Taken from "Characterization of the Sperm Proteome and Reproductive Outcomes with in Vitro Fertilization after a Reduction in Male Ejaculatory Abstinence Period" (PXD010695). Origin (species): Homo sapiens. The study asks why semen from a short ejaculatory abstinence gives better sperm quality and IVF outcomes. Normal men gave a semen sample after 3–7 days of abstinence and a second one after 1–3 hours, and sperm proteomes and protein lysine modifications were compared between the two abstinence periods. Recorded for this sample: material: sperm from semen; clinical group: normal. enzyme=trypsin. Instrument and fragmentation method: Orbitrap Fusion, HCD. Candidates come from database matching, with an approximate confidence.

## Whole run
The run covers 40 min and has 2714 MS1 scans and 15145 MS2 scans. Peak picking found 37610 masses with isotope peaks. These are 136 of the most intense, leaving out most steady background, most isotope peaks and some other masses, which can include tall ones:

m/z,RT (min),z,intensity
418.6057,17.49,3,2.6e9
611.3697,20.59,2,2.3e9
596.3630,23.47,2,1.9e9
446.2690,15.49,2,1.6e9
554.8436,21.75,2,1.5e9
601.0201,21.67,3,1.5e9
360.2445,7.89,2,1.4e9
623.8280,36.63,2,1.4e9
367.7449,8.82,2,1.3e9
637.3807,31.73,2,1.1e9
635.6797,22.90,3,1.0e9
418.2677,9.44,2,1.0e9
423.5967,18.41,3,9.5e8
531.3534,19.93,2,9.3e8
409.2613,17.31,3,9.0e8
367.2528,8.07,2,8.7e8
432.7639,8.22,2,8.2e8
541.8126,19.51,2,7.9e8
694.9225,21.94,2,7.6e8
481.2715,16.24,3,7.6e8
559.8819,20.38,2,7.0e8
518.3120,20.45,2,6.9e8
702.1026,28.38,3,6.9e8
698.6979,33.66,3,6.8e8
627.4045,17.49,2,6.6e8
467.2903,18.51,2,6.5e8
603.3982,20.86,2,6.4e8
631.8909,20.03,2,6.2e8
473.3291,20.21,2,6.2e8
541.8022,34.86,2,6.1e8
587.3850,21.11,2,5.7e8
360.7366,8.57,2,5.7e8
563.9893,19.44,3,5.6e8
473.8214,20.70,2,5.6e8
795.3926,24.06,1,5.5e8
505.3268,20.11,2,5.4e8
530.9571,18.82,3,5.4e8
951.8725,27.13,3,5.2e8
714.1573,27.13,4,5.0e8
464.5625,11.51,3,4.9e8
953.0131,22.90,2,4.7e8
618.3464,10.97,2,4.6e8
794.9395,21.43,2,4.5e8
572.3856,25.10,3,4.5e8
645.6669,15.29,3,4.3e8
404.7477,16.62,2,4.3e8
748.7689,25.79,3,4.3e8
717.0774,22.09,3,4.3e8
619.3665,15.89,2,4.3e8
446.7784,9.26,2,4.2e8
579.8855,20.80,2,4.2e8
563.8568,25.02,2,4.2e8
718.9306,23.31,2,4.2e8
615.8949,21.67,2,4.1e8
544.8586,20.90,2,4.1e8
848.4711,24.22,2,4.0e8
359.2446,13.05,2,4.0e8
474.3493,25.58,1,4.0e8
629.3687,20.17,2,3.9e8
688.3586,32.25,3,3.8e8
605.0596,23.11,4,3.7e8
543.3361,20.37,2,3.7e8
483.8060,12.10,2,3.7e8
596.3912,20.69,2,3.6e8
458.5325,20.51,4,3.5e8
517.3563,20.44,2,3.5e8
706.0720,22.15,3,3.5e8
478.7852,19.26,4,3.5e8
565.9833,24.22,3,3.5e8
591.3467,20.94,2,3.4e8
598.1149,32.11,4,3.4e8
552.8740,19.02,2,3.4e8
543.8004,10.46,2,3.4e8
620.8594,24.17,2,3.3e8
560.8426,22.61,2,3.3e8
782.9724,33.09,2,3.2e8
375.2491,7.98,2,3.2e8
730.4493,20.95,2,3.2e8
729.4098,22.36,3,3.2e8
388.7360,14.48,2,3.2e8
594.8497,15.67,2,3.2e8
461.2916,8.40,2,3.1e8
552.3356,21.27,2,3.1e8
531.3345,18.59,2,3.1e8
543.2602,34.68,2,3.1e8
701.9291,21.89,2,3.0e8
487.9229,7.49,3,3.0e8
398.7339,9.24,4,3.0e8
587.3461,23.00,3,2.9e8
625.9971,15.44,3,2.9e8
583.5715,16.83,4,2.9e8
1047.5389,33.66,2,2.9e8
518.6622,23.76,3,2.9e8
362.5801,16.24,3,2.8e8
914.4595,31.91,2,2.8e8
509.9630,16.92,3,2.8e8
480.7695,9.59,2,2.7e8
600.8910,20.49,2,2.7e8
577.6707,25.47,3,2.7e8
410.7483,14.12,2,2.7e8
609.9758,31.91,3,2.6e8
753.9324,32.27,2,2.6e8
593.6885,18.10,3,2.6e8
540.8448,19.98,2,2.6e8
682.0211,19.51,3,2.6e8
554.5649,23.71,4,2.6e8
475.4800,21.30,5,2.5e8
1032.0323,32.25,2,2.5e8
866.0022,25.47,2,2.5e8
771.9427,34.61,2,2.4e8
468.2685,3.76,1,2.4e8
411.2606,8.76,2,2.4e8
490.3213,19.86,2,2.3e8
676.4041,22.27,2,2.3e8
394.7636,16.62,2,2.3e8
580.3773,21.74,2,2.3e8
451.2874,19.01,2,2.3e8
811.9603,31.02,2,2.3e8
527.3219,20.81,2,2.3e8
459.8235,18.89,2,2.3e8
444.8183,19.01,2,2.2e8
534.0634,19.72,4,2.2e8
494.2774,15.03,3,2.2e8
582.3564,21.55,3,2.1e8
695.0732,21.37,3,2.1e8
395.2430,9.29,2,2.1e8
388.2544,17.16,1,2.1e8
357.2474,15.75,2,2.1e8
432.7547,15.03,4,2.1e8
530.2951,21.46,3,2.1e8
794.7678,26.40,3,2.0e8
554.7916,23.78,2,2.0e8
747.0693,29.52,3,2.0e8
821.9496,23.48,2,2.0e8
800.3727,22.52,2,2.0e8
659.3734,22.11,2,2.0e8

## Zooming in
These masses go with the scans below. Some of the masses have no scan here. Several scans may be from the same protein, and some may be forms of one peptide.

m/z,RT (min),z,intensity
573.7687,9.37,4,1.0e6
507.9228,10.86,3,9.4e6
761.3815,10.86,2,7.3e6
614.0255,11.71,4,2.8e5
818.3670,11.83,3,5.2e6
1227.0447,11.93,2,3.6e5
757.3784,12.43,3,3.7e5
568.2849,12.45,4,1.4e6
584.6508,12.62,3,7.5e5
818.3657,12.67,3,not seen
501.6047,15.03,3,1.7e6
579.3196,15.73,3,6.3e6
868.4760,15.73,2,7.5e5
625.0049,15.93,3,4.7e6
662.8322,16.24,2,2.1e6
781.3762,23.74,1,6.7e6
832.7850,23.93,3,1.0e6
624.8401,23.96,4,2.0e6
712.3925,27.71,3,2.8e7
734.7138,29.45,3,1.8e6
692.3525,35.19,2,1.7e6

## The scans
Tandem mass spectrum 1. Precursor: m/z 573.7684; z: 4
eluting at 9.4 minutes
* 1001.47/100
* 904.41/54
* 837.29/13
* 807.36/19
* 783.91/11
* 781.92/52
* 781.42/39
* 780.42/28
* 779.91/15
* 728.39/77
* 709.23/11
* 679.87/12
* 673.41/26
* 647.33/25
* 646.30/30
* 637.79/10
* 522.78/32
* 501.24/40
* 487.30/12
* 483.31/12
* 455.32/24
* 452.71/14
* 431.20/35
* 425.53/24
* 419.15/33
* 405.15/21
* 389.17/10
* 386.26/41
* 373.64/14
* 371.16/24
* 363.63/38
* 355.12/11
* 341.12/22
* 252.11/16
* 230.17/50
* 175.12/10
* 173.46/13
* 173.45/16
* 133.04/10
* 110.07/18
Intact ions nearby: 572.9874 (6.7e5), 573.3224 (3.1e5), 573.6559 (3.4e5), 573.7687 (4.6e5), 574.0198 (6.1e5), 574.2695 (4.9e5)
Top candidate: HNHC(+57.02)C(+57.02)QPK(+229.16)PPC(+57.02)C(+57.02)IQAR
Reliability: very strong, 99%
Could also be: none
Assigned peaks: immonium H (110.07), immonium C(cam) (133.04), y1+ (175.12), intact tag (230.17), b2+ (252.11), b5++ (355.12), b3-H2O+ (371.16), b3+ (389.17), b6++ (419.15), b8+++ (431.20), y7++ (452.71), internal-PK(+229.16) (455.32), y4+ (487.30), y8++ (501.24), b8-NH3++ (637.79), b8++ (646.30), y5+ (647.33), y9++ (679.87), b5+ (709.23), y10++ (728.39), y11-NH3++ (783.91), y6+ (807.36), b6+ (837.29), y7+ (904.41), y8+ (1001.47)

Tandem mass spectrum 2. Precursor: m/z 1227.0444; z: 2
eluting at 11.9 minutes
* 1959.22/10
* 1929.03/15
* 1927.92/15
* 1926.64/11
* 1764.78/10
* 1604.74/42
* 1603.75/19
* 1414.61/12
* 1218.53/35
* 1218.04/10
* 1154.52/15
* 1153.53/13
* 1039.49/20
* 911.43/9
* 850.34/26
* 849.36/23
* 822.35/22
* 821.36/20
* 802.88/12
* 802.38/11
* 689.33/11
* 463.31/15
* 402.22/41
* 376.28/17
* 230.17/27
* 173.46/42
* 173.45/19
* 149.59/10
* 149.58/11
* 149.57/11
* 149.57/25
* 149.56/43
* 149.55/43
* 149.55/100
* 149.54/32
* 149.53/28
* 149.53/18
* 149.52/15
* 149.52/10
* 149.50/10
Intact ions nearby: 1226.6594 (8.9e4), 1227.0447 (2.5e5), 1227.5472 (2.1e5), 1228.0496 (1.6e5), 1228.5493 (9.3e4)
Top candidate: (+229.16)-GNQC(+57.02)C(+57.02)PPQQN(+0.98)QC(+57.02)C(+57.02)QSK(+229.16)
Reliability: moderate, 75%
Could also be: none of these [very weak, 25%]
Assigned peaks: intact tag (230.17), y1+ (376.28), y2+ (463.31), b4+ (689.33), y11++ (802.88), a5+ (821.36), b5+ (849.36), y5+ (911.43), y6+ (1039.49), y7+ (1154.52), precursor-H2O++ (1218.04), precursor-NH3++ (1218.53), b10+ (1414.61), y11+ (1604.74), y12+ (1764.78)

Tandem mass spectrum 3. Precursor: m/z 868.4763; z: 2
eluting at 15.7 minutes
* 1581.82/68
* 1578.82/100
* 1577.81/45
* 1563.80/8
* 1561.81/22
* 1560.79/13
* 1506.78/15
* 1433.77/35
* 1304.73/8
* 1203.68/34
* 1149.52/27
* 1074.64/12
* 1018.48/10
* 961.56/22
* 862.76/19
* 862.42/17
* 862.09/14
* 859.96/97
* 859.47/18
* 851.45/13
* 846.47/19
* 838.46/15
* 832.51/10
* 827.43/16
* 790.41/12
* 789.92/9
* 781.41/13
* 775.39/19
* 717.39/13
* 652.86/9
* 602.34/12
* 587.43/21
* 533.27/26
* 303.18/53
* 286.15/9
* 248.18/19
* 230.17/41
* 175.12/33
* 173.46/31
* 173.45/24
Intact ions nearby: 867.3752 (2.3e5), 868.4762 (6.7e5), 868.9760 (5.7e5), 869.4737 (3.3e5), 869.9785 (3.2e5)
Top candidate: (+229.16)-K(+229.16)MNELETEQR
Reliability: very strong, 99%
Could also be: none
Assigned peaks: y1+ (175.12), intact tag (230.17), y2-NH3+ (286.15), y2+ (303.18), y4+ (533.27), b1+ (587.43), b6++ (602.34), b7++ (652.86), b8++ (717.39), y6+ (775.39), b9++ (781.41), b3+ (832.51), precursor-H2O++ (859.47), precursor-NH3++ (859.96), b4+ (961.56), y8+ (1018.48), b5+ (1074.64), y9+ (1149.52), b6+ (1203.68), b7+ (1304.73), b8+ (1433.77)

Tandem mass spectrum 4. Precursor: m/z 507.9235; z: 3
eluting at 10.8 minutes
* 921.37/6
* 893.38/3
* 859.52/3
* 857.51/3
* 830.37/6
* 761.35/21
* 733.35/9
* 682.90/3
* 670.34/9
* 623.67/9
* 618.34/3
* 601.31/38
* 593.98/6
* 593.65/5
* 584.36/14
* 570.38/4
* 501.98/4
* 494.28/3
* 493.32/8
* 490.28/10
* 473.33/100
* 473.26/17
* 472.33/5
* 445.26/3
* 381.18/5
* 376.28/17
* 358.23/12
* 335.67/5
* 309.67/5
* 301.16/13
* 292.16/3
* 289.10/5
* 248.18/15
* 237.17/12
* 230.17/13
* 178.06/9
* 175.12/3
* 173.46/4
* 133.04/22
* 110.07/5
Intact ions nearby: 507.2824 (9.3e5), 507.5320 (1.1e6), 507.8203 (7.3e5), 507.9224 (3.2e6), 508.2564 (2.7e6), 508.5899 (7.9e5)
Top candidate: (+229.16)-QN(+0.98)QC(+57.02)C(+57.02)QPK(+229.16)
Reliability: very strong, 98%
Could also be: none
Assigned peaks: immonium C(cam) (133.04), intact tag (230.17), y2++ (237.17), internal-QC(+57.02) (289.10), b1+ (358.23), y1+ (376.28), a2+ (445.26), b2+ (473.26), y2+ (473.33), y3-NH3+ (584.36), b3+ (601.31), a4+ (733.35), b4+ (761.35), a5+ (893.38), b5+ (921.37)

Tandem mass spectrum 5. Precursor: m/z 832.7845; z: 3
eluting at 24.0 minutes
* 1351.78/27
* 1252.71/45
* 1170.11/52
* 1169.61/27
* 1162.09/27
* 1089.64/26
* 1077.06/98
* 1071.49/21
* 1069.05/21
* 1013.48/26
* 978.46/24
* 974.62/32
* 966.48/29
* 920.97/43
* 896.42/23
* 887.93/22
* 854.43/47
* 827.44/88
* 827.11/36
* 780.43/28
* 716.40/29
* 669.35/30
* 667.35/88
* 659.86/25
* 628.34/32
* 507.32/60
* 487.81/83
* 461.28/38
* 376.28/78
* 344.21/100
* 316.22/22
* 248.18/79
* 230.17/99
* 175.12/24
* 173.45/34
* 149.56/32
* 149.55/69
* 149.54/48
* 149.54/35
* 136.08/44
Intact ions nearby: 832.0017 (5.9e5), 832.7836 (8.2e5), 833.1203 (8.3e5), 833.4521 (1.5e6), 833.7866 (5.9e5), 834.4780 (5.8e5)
Top candidate: (+229.16)-NPGGNANYQVYDSLELK(+229.16)R
Reliability: strong, 90%
Could also be: none
Assigned peaks: immonium Y (136.08), y1+ (175.12), intact tag (230.17), a1+ (316.22), b1+ (344.21), y6++ (487.81), b5+ (669.35), precursor-NH3+++ (827.11), precursor-NH3+++ isotope (827.44), b7+ (854.43), y6+ (974.62), y17++ (1077.06), y7+ (1089.64), y8+ (1252.71), y9+ (1351.78)

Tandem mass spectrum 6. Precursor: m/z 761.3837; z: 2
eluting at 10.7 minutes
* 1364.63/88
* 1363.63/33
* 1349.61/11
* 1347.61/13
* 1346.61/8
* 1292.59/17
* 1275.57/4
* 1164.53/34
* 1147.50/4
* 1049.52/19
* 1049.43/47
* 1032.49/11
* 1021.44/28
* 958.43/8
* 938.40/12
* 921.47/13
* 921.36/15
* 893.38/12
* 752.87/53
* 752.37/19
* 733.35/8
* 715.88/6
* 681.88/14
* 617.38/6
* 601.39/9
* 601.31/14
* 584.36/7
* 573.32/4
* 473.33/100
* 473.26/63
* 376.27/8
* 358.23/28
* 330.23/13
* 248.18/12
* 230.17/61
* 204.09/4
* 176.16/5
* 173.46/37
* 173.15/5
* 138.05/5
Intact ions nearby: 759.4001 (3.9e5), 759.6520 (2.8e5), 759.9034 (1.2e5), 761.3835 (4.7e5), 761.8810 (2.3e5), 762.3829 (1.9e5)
Same neutral mass as scan 4, in a different charge state and at about the same time. Shared peaks include scan 4's b1+, b2+, b3+, y1+ and y2+.
Top candidate: (+229.16)-QN(+0.98)QC(+57.02)C(+57.02)QPK(+229.16)
Reliability: very strong, 99%
Could also be: none
Assigned peaks: intact tag (230.17), a1+ (330.23), b1+ (358.23), y1+ (376.27), b2+ (473.26), y2+ (473.33), a3+ (573.32), y3-NH3+ (584.36), b3+ (601.31), y3+ (601.39), precursor-H2O++ (752.37), precursor-NH3++ (752.87), a6+ (1021.44), b6+ (1049.43), y7-NH3+ (1147.50), y7+ (1164.53)

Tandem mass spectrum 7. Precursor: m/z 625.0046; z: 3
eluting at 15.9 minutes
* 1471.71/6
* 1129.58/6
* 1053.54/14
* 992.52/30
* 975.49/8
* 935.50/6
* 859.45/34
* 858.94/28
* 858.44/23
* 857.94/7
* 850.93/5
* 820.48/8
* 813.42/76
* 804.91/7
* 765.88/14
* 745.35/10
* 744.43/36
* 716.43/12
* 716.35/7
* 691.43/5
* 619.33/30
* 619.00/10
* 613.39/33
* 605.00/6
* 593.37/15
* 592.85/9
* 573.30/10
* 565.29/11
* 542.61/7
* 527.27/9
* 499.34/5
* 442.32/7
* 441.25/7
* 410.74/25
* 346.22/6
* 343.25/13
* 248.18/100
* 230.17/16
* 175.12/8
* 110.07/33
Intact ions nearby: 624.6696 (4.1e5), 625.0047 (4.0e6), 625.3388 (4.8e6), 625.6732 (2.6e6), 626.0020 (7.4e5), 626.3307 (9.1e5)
Top candidate: unknown

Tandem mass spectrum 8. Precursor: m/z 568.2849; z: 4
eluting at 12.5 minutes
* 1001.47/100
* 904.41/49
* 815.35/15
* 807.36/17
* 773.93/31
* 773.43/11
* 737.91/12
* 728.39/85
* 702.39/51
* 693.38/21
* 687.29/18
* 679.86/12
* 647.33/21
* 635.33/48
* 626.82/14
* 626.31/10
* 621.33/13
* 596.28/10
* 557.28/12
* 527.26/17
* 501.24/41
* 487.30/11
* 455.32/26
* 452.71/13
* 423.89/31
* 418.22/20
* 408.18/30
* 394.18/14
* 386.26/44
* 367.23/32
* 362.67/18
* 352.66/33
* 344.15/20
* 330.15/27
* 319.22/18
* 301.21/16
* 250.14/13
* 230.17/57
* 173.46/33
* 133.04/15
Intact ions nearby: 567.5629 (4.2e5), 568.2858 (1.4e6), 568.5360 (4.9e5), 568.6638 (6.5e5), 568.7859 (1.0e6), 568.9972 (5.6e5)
Compared with scan 1, this peptide measures about 21.93 Da lighter. Recurring here: scan 1's y5+, y6+, y7+, y7++, y8+, y8++, y9++ and y10++. Shifted by that mass, divided by the ion's charge: that scan's b3+ to 367.23 (b1+ here), b5+ to 687.29 (b3+ here), b5++ to 344.15 (b3++ here), b6+ to 815.35 (b4+ here), b6++ to 408.18 (b4++ here).
Top candidate: (+229.16)-HC(+57.02)C(+57.02)QPK(+229.16)PPC(+57.02)C(+57.02)IQAR
Reliability: very strong, 99%
Could also be: none
Assigned peaks: immonium C(cam) (133.04), intact tag (230.17), b3++ (344.15), b1+ (367.23), b4++ (408.18), b6+++ (423.89), y7++ (452.71), internal-PK(+229.16) (455.32), y4+ (487.30), y8++ (501.24), b2+ (527.26), b6-NH3++ (626.82), b6++ (635.33), y5+ (647.33), y9++ (679.86), b3+ (687.29), y10++ (728.39), y6+ (807.36), b4+ (815.35), y7+ (904.41), y8+ (1001.47)

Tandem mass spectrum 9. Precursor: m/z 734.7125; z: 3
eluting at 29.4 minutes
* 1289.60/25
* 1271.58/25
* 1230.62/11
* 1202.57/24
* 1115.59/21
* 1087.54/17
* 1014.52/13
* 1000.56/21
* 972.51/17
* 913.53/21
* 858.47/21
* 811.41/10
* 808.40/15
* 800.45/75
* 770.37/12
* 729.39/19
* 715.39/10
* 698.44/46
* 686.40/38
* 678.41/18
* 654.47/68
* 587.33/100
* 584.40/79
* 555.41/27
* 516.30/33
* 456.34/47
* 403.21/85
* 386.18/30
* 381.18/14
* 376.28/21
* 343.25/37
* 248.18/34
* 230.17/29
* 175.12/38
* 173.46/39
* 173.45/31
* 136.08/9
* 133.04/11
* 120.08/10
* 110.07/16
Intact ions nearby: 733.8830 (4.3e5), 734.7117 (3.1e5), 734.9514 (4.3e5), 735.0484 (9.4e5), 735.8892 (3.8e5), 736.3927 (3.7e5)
Top candidate: (+229.16)-LLQNC(+57.02)NDDSLNVALPMR
Reliability: very strong, 99%
Could also be: none
Assigned peaks: immonium C(cam) (133.04), y1+ (175.12), intact tag (230.17), b1+ (343.25), y3-NH3+ (386.18), y3+ (403.21), b2+ (456.34), y4+ (516.30), b3+ (584.40), y5+ (587.33), y6+ (686.40), b4+ (698.44), y7+ (800.45), b5+ (858.47), y8+ (913.53), b6+ (972.51), y9+ (1000.56), b7+ (1087.54), y10+ (1115.59), b8+ (1202.57), y11+ (1230.62), b9-H2O+ (1271.58), b9+ (1289.60)

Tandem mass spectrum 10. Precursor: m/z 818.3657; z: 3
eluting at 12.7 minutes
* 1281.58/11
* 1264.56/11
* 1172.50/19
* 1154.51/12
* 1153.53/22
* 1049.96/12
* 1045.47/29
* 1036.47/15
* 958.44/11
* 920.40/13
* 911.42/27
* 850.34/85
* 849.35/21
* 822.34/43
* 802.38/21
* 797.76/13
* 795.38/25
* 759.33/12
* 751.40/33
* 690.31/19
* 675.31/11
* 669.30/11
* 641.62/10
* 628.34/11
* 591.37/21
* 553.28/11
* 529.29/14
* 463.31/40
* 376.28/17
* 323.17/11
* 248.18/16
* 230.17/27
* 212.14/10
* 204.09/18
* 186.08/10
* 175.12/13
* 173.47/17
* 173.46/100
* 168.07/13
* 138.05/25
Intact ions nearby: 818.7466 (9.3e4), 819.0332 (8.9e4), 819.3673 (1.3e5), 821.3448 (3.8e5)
Top candidate: (+229.16)-GN(+0.98)QC(+57.02)C(+57.02)PPQQNQC(+57.02)C(+57.02)QSK(+229.16)
Reliability: moderate, 80%
Could also be: (+229.16)-GNQ(+0.98)C(+57.02)C(+57.02)PPQQNQC(+57.02)C(+57.02)QSK(+229.16) [very weak, 15%]
Assigned peaks for the leading candidate: intact tag (230.17), internal-PPQ (323.17), y1+ (376.28), y2+ (463.31), y3+ (591.37), b4+ (690.31), y4+ (751.40), y11++ (802.38), a5+ (822.34), b5+ (850.34), y5+ (911.42), y7+ (1153.53), b8+ (1172.50), y8-NH3+ (1264.56), y8+ (1281.58)

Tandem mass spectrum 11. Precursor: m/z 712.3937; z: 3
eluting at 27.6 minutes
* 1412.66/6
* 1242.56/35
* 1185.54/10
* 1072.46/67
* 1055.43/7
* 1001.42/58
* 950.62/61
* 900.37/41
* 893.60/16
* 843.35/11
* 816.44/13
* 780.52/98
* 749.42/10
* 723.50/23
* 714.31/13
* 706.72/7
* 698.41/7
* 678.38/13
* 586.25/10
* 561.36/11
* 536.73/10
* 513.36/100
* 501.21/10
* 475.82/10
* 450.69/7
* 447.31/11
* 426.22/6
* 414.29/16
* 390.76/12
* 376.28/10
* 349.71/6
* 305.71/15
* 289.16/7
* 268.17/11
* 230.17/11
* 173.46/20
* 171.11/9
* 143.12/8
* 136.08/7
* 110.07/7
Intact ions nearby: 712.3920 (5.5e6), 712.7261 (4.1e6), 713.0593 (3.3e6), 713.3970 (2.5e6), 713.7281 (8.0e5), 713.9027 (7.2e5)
Top candidate: (+229.16)-ALVPLGIGIATGEQC(+57.02)HNR
Reliability: very strong, 99%
Could also be: none
Assigned peaks: immonium H (110.07), internal-LG-CO (143.12), internal-LG (171.11), intact tag (230.17), internal-PLG (268.17), y2+ (289.16), b2+ (414.29), y3+ (426.22), y7++ (450.69), y8++ (501.21), b3+ (513.36), y9++ (536.73), y4+ (586.25), precursor-NH3+++ (706.72), y5+ (714.31), b5+ (723.50), b6+ (780.52), y6+ (843.35), b7+ (893.60), y7+ (900.37), b8+ (950.62), y8+ (1001.42), y9-NH3+ (1055.43), y9+ (1072.46), y10+ (1185.54), y11+ (1242.56), y13+ (1412.66)

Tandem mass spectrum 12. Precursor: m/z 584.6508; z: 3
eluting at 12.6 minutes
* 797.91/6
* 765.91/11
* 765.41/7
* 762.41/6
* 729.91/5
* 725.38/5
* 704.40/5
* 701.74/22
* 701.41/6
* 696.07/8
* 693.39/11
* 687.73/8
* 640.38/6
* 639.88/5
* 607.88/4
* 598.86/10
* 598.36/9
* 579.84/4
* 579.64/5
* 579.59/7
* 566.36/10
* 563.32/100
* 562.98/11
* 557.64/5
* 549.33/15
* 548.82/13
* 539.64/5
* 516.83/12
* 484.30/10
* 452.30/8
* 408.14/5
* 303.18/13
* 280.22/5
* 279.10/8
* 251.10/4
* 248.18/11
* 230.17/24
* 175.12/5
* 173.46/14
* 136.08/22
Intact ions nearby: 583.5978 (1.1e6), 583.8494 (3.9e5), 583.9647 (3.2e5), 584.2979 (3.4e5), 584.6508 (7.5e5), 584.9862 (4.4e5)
Against scan 3, this peptide measures about 15.99 Da heavier. The peaks in common include scan 3's y1+ and y2+. Shifted by that mass, divided by the ion's charge: that scan's b8++ to 725.38.
Top candidate: (+229.16)-K(+229.16)M(+15.99)NELETEQR
Reliability: weak, 60%
Could also be: none of these [weak, 40%]
Assigned peaks: y1+ (175.12), intact tag (230.17), y2+ (303.18), precursor-CH4SO+++ (563.32), b8++ (725.38)

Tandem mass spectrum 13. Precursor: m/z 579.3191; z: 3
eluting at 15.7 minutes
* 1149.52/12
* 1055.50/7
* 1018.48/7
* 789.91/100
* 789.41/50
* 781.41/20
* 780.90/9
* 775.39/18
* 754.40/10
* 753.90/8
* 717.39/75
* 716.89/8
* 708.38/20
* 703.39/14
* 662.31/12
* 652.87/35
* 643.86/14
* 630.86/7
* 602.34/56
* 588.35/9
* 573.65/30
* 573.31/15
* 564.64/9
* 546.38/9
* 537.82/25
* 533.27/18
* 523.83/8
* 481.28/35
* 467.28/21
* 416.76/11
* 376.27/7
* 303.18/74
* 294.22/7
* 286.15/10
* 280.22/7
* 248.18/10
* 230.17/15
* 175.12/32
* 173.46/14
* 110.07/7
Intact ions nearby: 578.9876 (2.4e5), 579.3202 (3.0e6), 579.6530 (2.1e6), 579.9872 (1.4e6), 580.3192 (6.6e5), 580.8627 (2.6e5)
The same neutral mass as scan 3, at another charge and at about the same time. Recurring here: scan 3's b8++, b9++, y1+, y2+, y4+, y6+, y8+ and y9+.
Top candidate: (+229.16)-K(+229.16)MNELETEQR
Reliability: very strong, 99%
Could also be: none
Assigned peaks: y1+ (175.12), intact tag (230.17), y2-NH3+ (286.15), b1++ (294.22), y2+ (303.18), b3++ (416.76), b4++ (481.28), y4+ (533.27), b5++ (537.82), precursor-H2O+++ (573.31), precursor-NH3+++ (573.65), b6++ (602.34), b7-H2O++ (643.86), b7++ (652.87), y5+ (662.31), b8-H2O++ (708.38), b8++ (717.39), y6+ (775.39), b9++ (781.41), y8+ (1018.48), y9+ (1149.52)

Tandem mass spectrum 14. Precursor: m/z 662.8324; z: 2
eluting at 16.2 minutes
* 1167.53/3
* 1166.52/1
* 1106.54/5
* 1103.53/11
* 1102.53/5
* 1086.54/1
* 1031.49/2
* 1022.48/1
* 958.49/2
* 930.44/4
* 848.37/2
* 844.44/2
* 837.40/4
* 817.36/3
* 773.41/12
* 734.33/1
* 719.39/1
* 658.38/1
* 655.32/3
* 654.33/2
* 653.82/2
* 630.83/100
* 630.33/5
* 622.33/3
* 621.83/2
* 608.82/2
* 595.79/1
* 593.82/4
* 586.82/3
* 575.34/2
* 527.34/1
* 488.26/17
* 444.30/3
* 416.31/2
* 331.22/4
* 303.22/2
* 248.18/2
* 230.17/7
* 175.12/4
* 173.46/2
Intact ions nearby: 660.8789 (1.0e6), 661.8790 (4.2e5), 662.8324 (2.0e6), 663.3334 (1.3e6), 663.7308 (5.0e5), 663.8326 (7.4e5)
Top candidate: (+229.16)-TLM(+15.99)MDANQR
Reliability: weak, 50%
Could also be: (+229.16)-TLMM(+15.99)DANQR [weak, 45%]
Assigned peaks for the leading candidate: y1+ (175.12), intact tag (230.17), a1+ (303.22), b1+ (331.22), a2+ (416.31), b2+ (444.30), y4+ (488.26), b3-CH4SO+ (527.34), precursor-CH4SO++ (630.83), precursor-H2O++ (653.82), precursor-H2O++ isotope (654.33), b4-CH4SO+ (658.38), y6+ (734.33), b5-CH4SO+ (773.41), y7-CH4SO+ (817.36), b5+ (837.40), b6-CH4SO+ (844.44), y8-CH4SO+ (930.44), b7-CH4SO+ (958.49), b7+ (1022.48), b8-CH4SO+ (1086.54)

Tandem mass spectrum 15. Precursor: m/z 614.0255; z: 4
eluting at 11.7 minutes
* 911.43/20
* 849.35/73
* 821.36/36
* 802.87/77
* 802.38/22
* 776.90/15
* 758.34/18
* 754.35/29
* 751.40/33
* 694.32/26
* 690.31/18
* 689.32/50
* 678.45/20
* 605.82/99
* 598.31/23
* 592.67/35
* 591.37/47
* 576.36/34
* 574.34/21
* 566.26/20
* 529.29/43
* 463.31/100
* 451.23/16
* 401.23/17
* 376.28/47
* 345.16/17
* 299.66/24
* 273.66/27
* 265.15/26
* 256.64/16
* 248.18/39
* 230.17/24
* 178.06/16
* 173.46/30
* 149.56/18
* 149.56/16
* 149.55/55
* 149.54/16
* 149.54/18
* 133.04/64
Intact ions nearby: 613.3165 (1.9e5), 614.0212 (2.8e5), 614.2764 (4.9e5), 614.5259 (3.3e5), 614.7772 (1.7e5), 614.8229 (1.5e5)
Top candidate: (+229.16)-GNQC(+57.02)C(+57.02)PPQQN(+0.98)QC(+57.02)C(+57.02)QSK(+229.16)
Reliability: moderate, 65%
Could also be: (+229.16)-GNQC(+57.02)C(+57.02)PPQ(+0.98)QNQC(+57.02)C(+57.02)QSK(+229.16) [very weak, 10%]; (+229.16)-GNQC(+57.02)C(+57.02)PPQQ(+0.98)NQC(+57.02)C(+57.02)QSK(+229.16) [very weak, 10%]; (+229.16)-GNQC(+57.02)C(+57.02)PPQQNQ(+0.98)C(+57.02)C(+57.02)QSK(+229.16) [very weak, 10%]
Assigned peaks for the leading candidate: immonium C(cam) (133.04), intact tag (230.17), y1+ (376.28), b2+ (401.23), internal-PPQQ (451.23), y2+ (463.31), b3+ (529.29), internal-PPQQN(+0.98) (566.26), y3-NH3+ (574.34), y3+ (591.37), b4+ (689.32), internal-PPQQN(+0.98)Q (694.32), y4+ (751.40), y10++ (754.35), y11++ (802.87), a5+ (821.36), b5+ (849.35), y5+ (911.43)

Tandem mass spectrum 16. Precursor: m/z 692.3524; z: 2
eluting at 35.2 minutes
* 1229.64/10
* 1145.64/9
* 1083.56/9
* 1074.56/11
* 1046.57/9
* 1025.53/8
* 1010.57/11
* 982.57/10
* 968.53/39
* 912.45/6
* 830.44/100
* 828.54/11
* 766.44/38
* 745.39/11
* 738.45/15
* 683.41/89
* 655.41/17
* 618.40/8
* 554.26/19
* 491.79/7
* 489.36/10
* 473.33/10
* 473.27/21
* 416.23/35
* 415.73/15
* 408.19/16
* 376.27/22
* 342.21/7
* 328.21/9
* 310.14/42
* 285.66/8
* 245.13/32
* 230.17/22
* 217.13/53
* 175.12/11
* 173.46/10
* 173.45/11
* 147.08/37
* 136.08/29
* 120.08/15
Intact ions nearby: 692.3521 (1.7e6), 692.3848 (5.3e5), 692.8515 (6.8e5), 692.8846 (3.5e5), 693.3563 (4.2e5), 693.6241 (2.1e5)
Top candidate: (+229.16)-WGPLM(+15.99)PFYQ
Reliability: very strong, 98%
Could also be: none
Assigned peaks: immonium F (120.08), immonium Y (136.08), y1+ (147.08), internal-PF-CO (217.13), intact tag (230.17), internal-PF (245.13), y2+ (310.14), internal-PFY (408.19), b2+ (473.27), y4+ (554.26), a4+ (655.41), b4+ (683.41), b5-CH4SO+ (766.44), b5+ (830.44), b7-CH4SO+ (1010.57), a7+ (1046.57), b7+ (1074.56)

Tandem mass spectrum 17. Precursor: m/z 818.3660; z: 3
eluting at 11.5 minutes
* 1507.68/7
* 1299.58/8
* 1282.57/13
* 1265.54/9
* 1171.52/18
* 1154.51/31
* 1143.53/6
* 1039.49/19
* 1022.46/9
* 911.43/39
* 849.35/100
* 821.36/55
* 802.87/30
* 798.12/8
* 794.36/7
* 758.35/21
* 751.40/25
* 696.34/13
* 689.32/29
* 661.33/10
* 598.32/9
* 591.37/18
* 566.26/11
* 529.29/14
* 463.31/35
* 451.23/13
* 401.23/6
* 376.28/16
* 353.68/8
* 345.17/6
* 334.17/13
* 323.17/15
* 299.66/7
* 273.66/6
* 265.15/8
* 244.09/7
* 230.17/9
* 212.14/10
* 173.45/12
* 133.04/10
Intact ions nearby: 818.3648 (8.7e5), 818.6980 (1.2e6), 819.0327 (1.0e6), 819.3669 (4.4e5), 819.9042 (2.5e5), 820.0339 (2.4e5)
Top candidate: (+229.16)-GNQC(+57.02)C(+57.02)PPQQN(+0.98)QC(+57.02)C(+57.02)QSK(+229.16)
Reliability: very strong, 98%
Could also be: none
Assigned peaks: immonium C(cam) (133.04), intact tag (230.17), internal-QN(+0.98) (244.09), internal-PPQ (323.17), y1+ (376.28), b2+ (401.23), internal-PPQQ (451.23), y2+ (463.31), b3+ (529.29), internal-PPQQN(+0.98) (566.26), y3+ (591.37), a4+ (661.33), b4+ (689.32), y4+ (751.40), y11-NH3++ (794.36), y11++ (802.87), a5+ (821.36), b5+ (849.35), y5+ (911.43), y6-NH3+ (1022.46), y6+ (1039.49), a8+ (1143.53), y7+ (1154.51), b8+ (1171.52), y8-NH3+ (1265.54), y8+ (1282.57), b9+ (1299.58), y10+ (1507.68)

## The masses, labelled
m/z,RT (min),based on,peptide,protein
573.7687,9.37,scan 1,HNHC(+57.02)C(+57.02)QPK(+229.16)PPC(+57.02)C(+57.02)IQAR,SMCP
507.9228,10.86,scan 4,(+229.16)-QN(+0.98)QC(+57.02)C(+57.02)QPK(+229.16),SMCP
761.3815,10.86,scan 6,(+229.16)-QN(+0.98)QC(+57.02)C(+57.02)QPK(+229.16),SMCP
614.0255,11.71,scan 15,(+229.16)-GNQC(+57.02)C(+57.02)PPQQN(+0.98)QC(+57.02)C(+57.02)QSK(+229.16) (site uncertain),SMCP
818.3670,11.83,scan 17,(+229.16)-GNQC(+57.02)C(+57.02)PPQQN(+0.98)QC(+57.02)C(+57.02)QSK(+229.16),SMCP
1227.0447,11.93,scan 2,(+229.16)-GNQC(+57.02)C(+57.02)PPQQN(+0.98)QC(+57.02)C(+57.02)QSK(+229.16) (uncertain),"SMCP, if the peptide is right"
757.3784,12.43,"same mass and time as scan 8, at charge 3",(+229.16)-HC(+57.02)C(+57.02)QPK(+229.16)PPC(+57.02)C(+57.02)IQAR,SMCP
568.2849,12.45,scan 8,(+229.16)-HC(+57.02)C(+57.02)QPK(+229.16)PPC(+57.02)C(+57.02)IQAR,SMCP
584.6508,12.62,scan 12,(+229.16)-K(+229.16)M(+15.99)NELETEQR (uncertain),"HOOK1, if the peptide is right"
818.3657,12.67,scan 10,(+229.16)-GN(+0.98)QC(+57.02)C(+57.02)PPQQNQC(+57.02)C(+57.02)QSK(+229.16) (site uncertain),SMCP
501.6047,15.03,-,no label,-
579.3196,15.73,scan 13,(+229.16)-K(+229.16)MNELETEQR,HOOK1
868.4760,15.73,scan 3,(+229.16)-K(+229.16)MNELETEQR,HOOK1
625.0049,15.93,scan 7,no label,-
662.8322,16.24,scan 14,(+229.16)-TLM(+15.99)MDANQR (site uncertain),ENOSF1
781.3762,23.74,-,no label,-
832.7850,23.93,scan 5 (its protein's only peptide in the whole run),(+229.16)-NPGGNANYQVYDSLELK(+229.16)R,SPEM2 (rests on one peptide)
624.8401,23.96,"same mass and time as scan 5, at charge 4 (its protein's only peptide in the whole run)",(+229.16)-NPGGNANYQVYDSLELK(+229.16)R,SPEM2 (rests on one peptide)
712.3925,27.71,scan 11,(+229.16)-ALVPLGIGIATGEQC(+57.02)HNR,ENOSF1
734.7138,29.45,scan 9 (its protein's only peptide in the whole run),(+229.16)-LLQNC(+57.02)NDDSLNVALPMR,UBE3C (rests on one peptide)
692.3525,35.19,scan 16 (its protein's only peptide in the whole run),(+229.16)-WGPLM(+15.99)PFYQ,SPMIP9 (rests on one peptide)

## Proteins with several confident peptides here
- Scans 1, 4, 6, 8, 10, 15 and 17: 4 peptides of Sperm mitochondrial-associated cysteine-rich protein (SMCP, P49901). These scans cover residues 15-30, 39-46 and 55-70 of its 116 residues. Scan 2 may belong here too.
- Scans 11 and 14: 2 peptides of Mitochondrial enolase superfamily member 1 (ENOSF1, Q7L5Y1). These scans cover residues 246-254 and 293-310 of its 443 residues.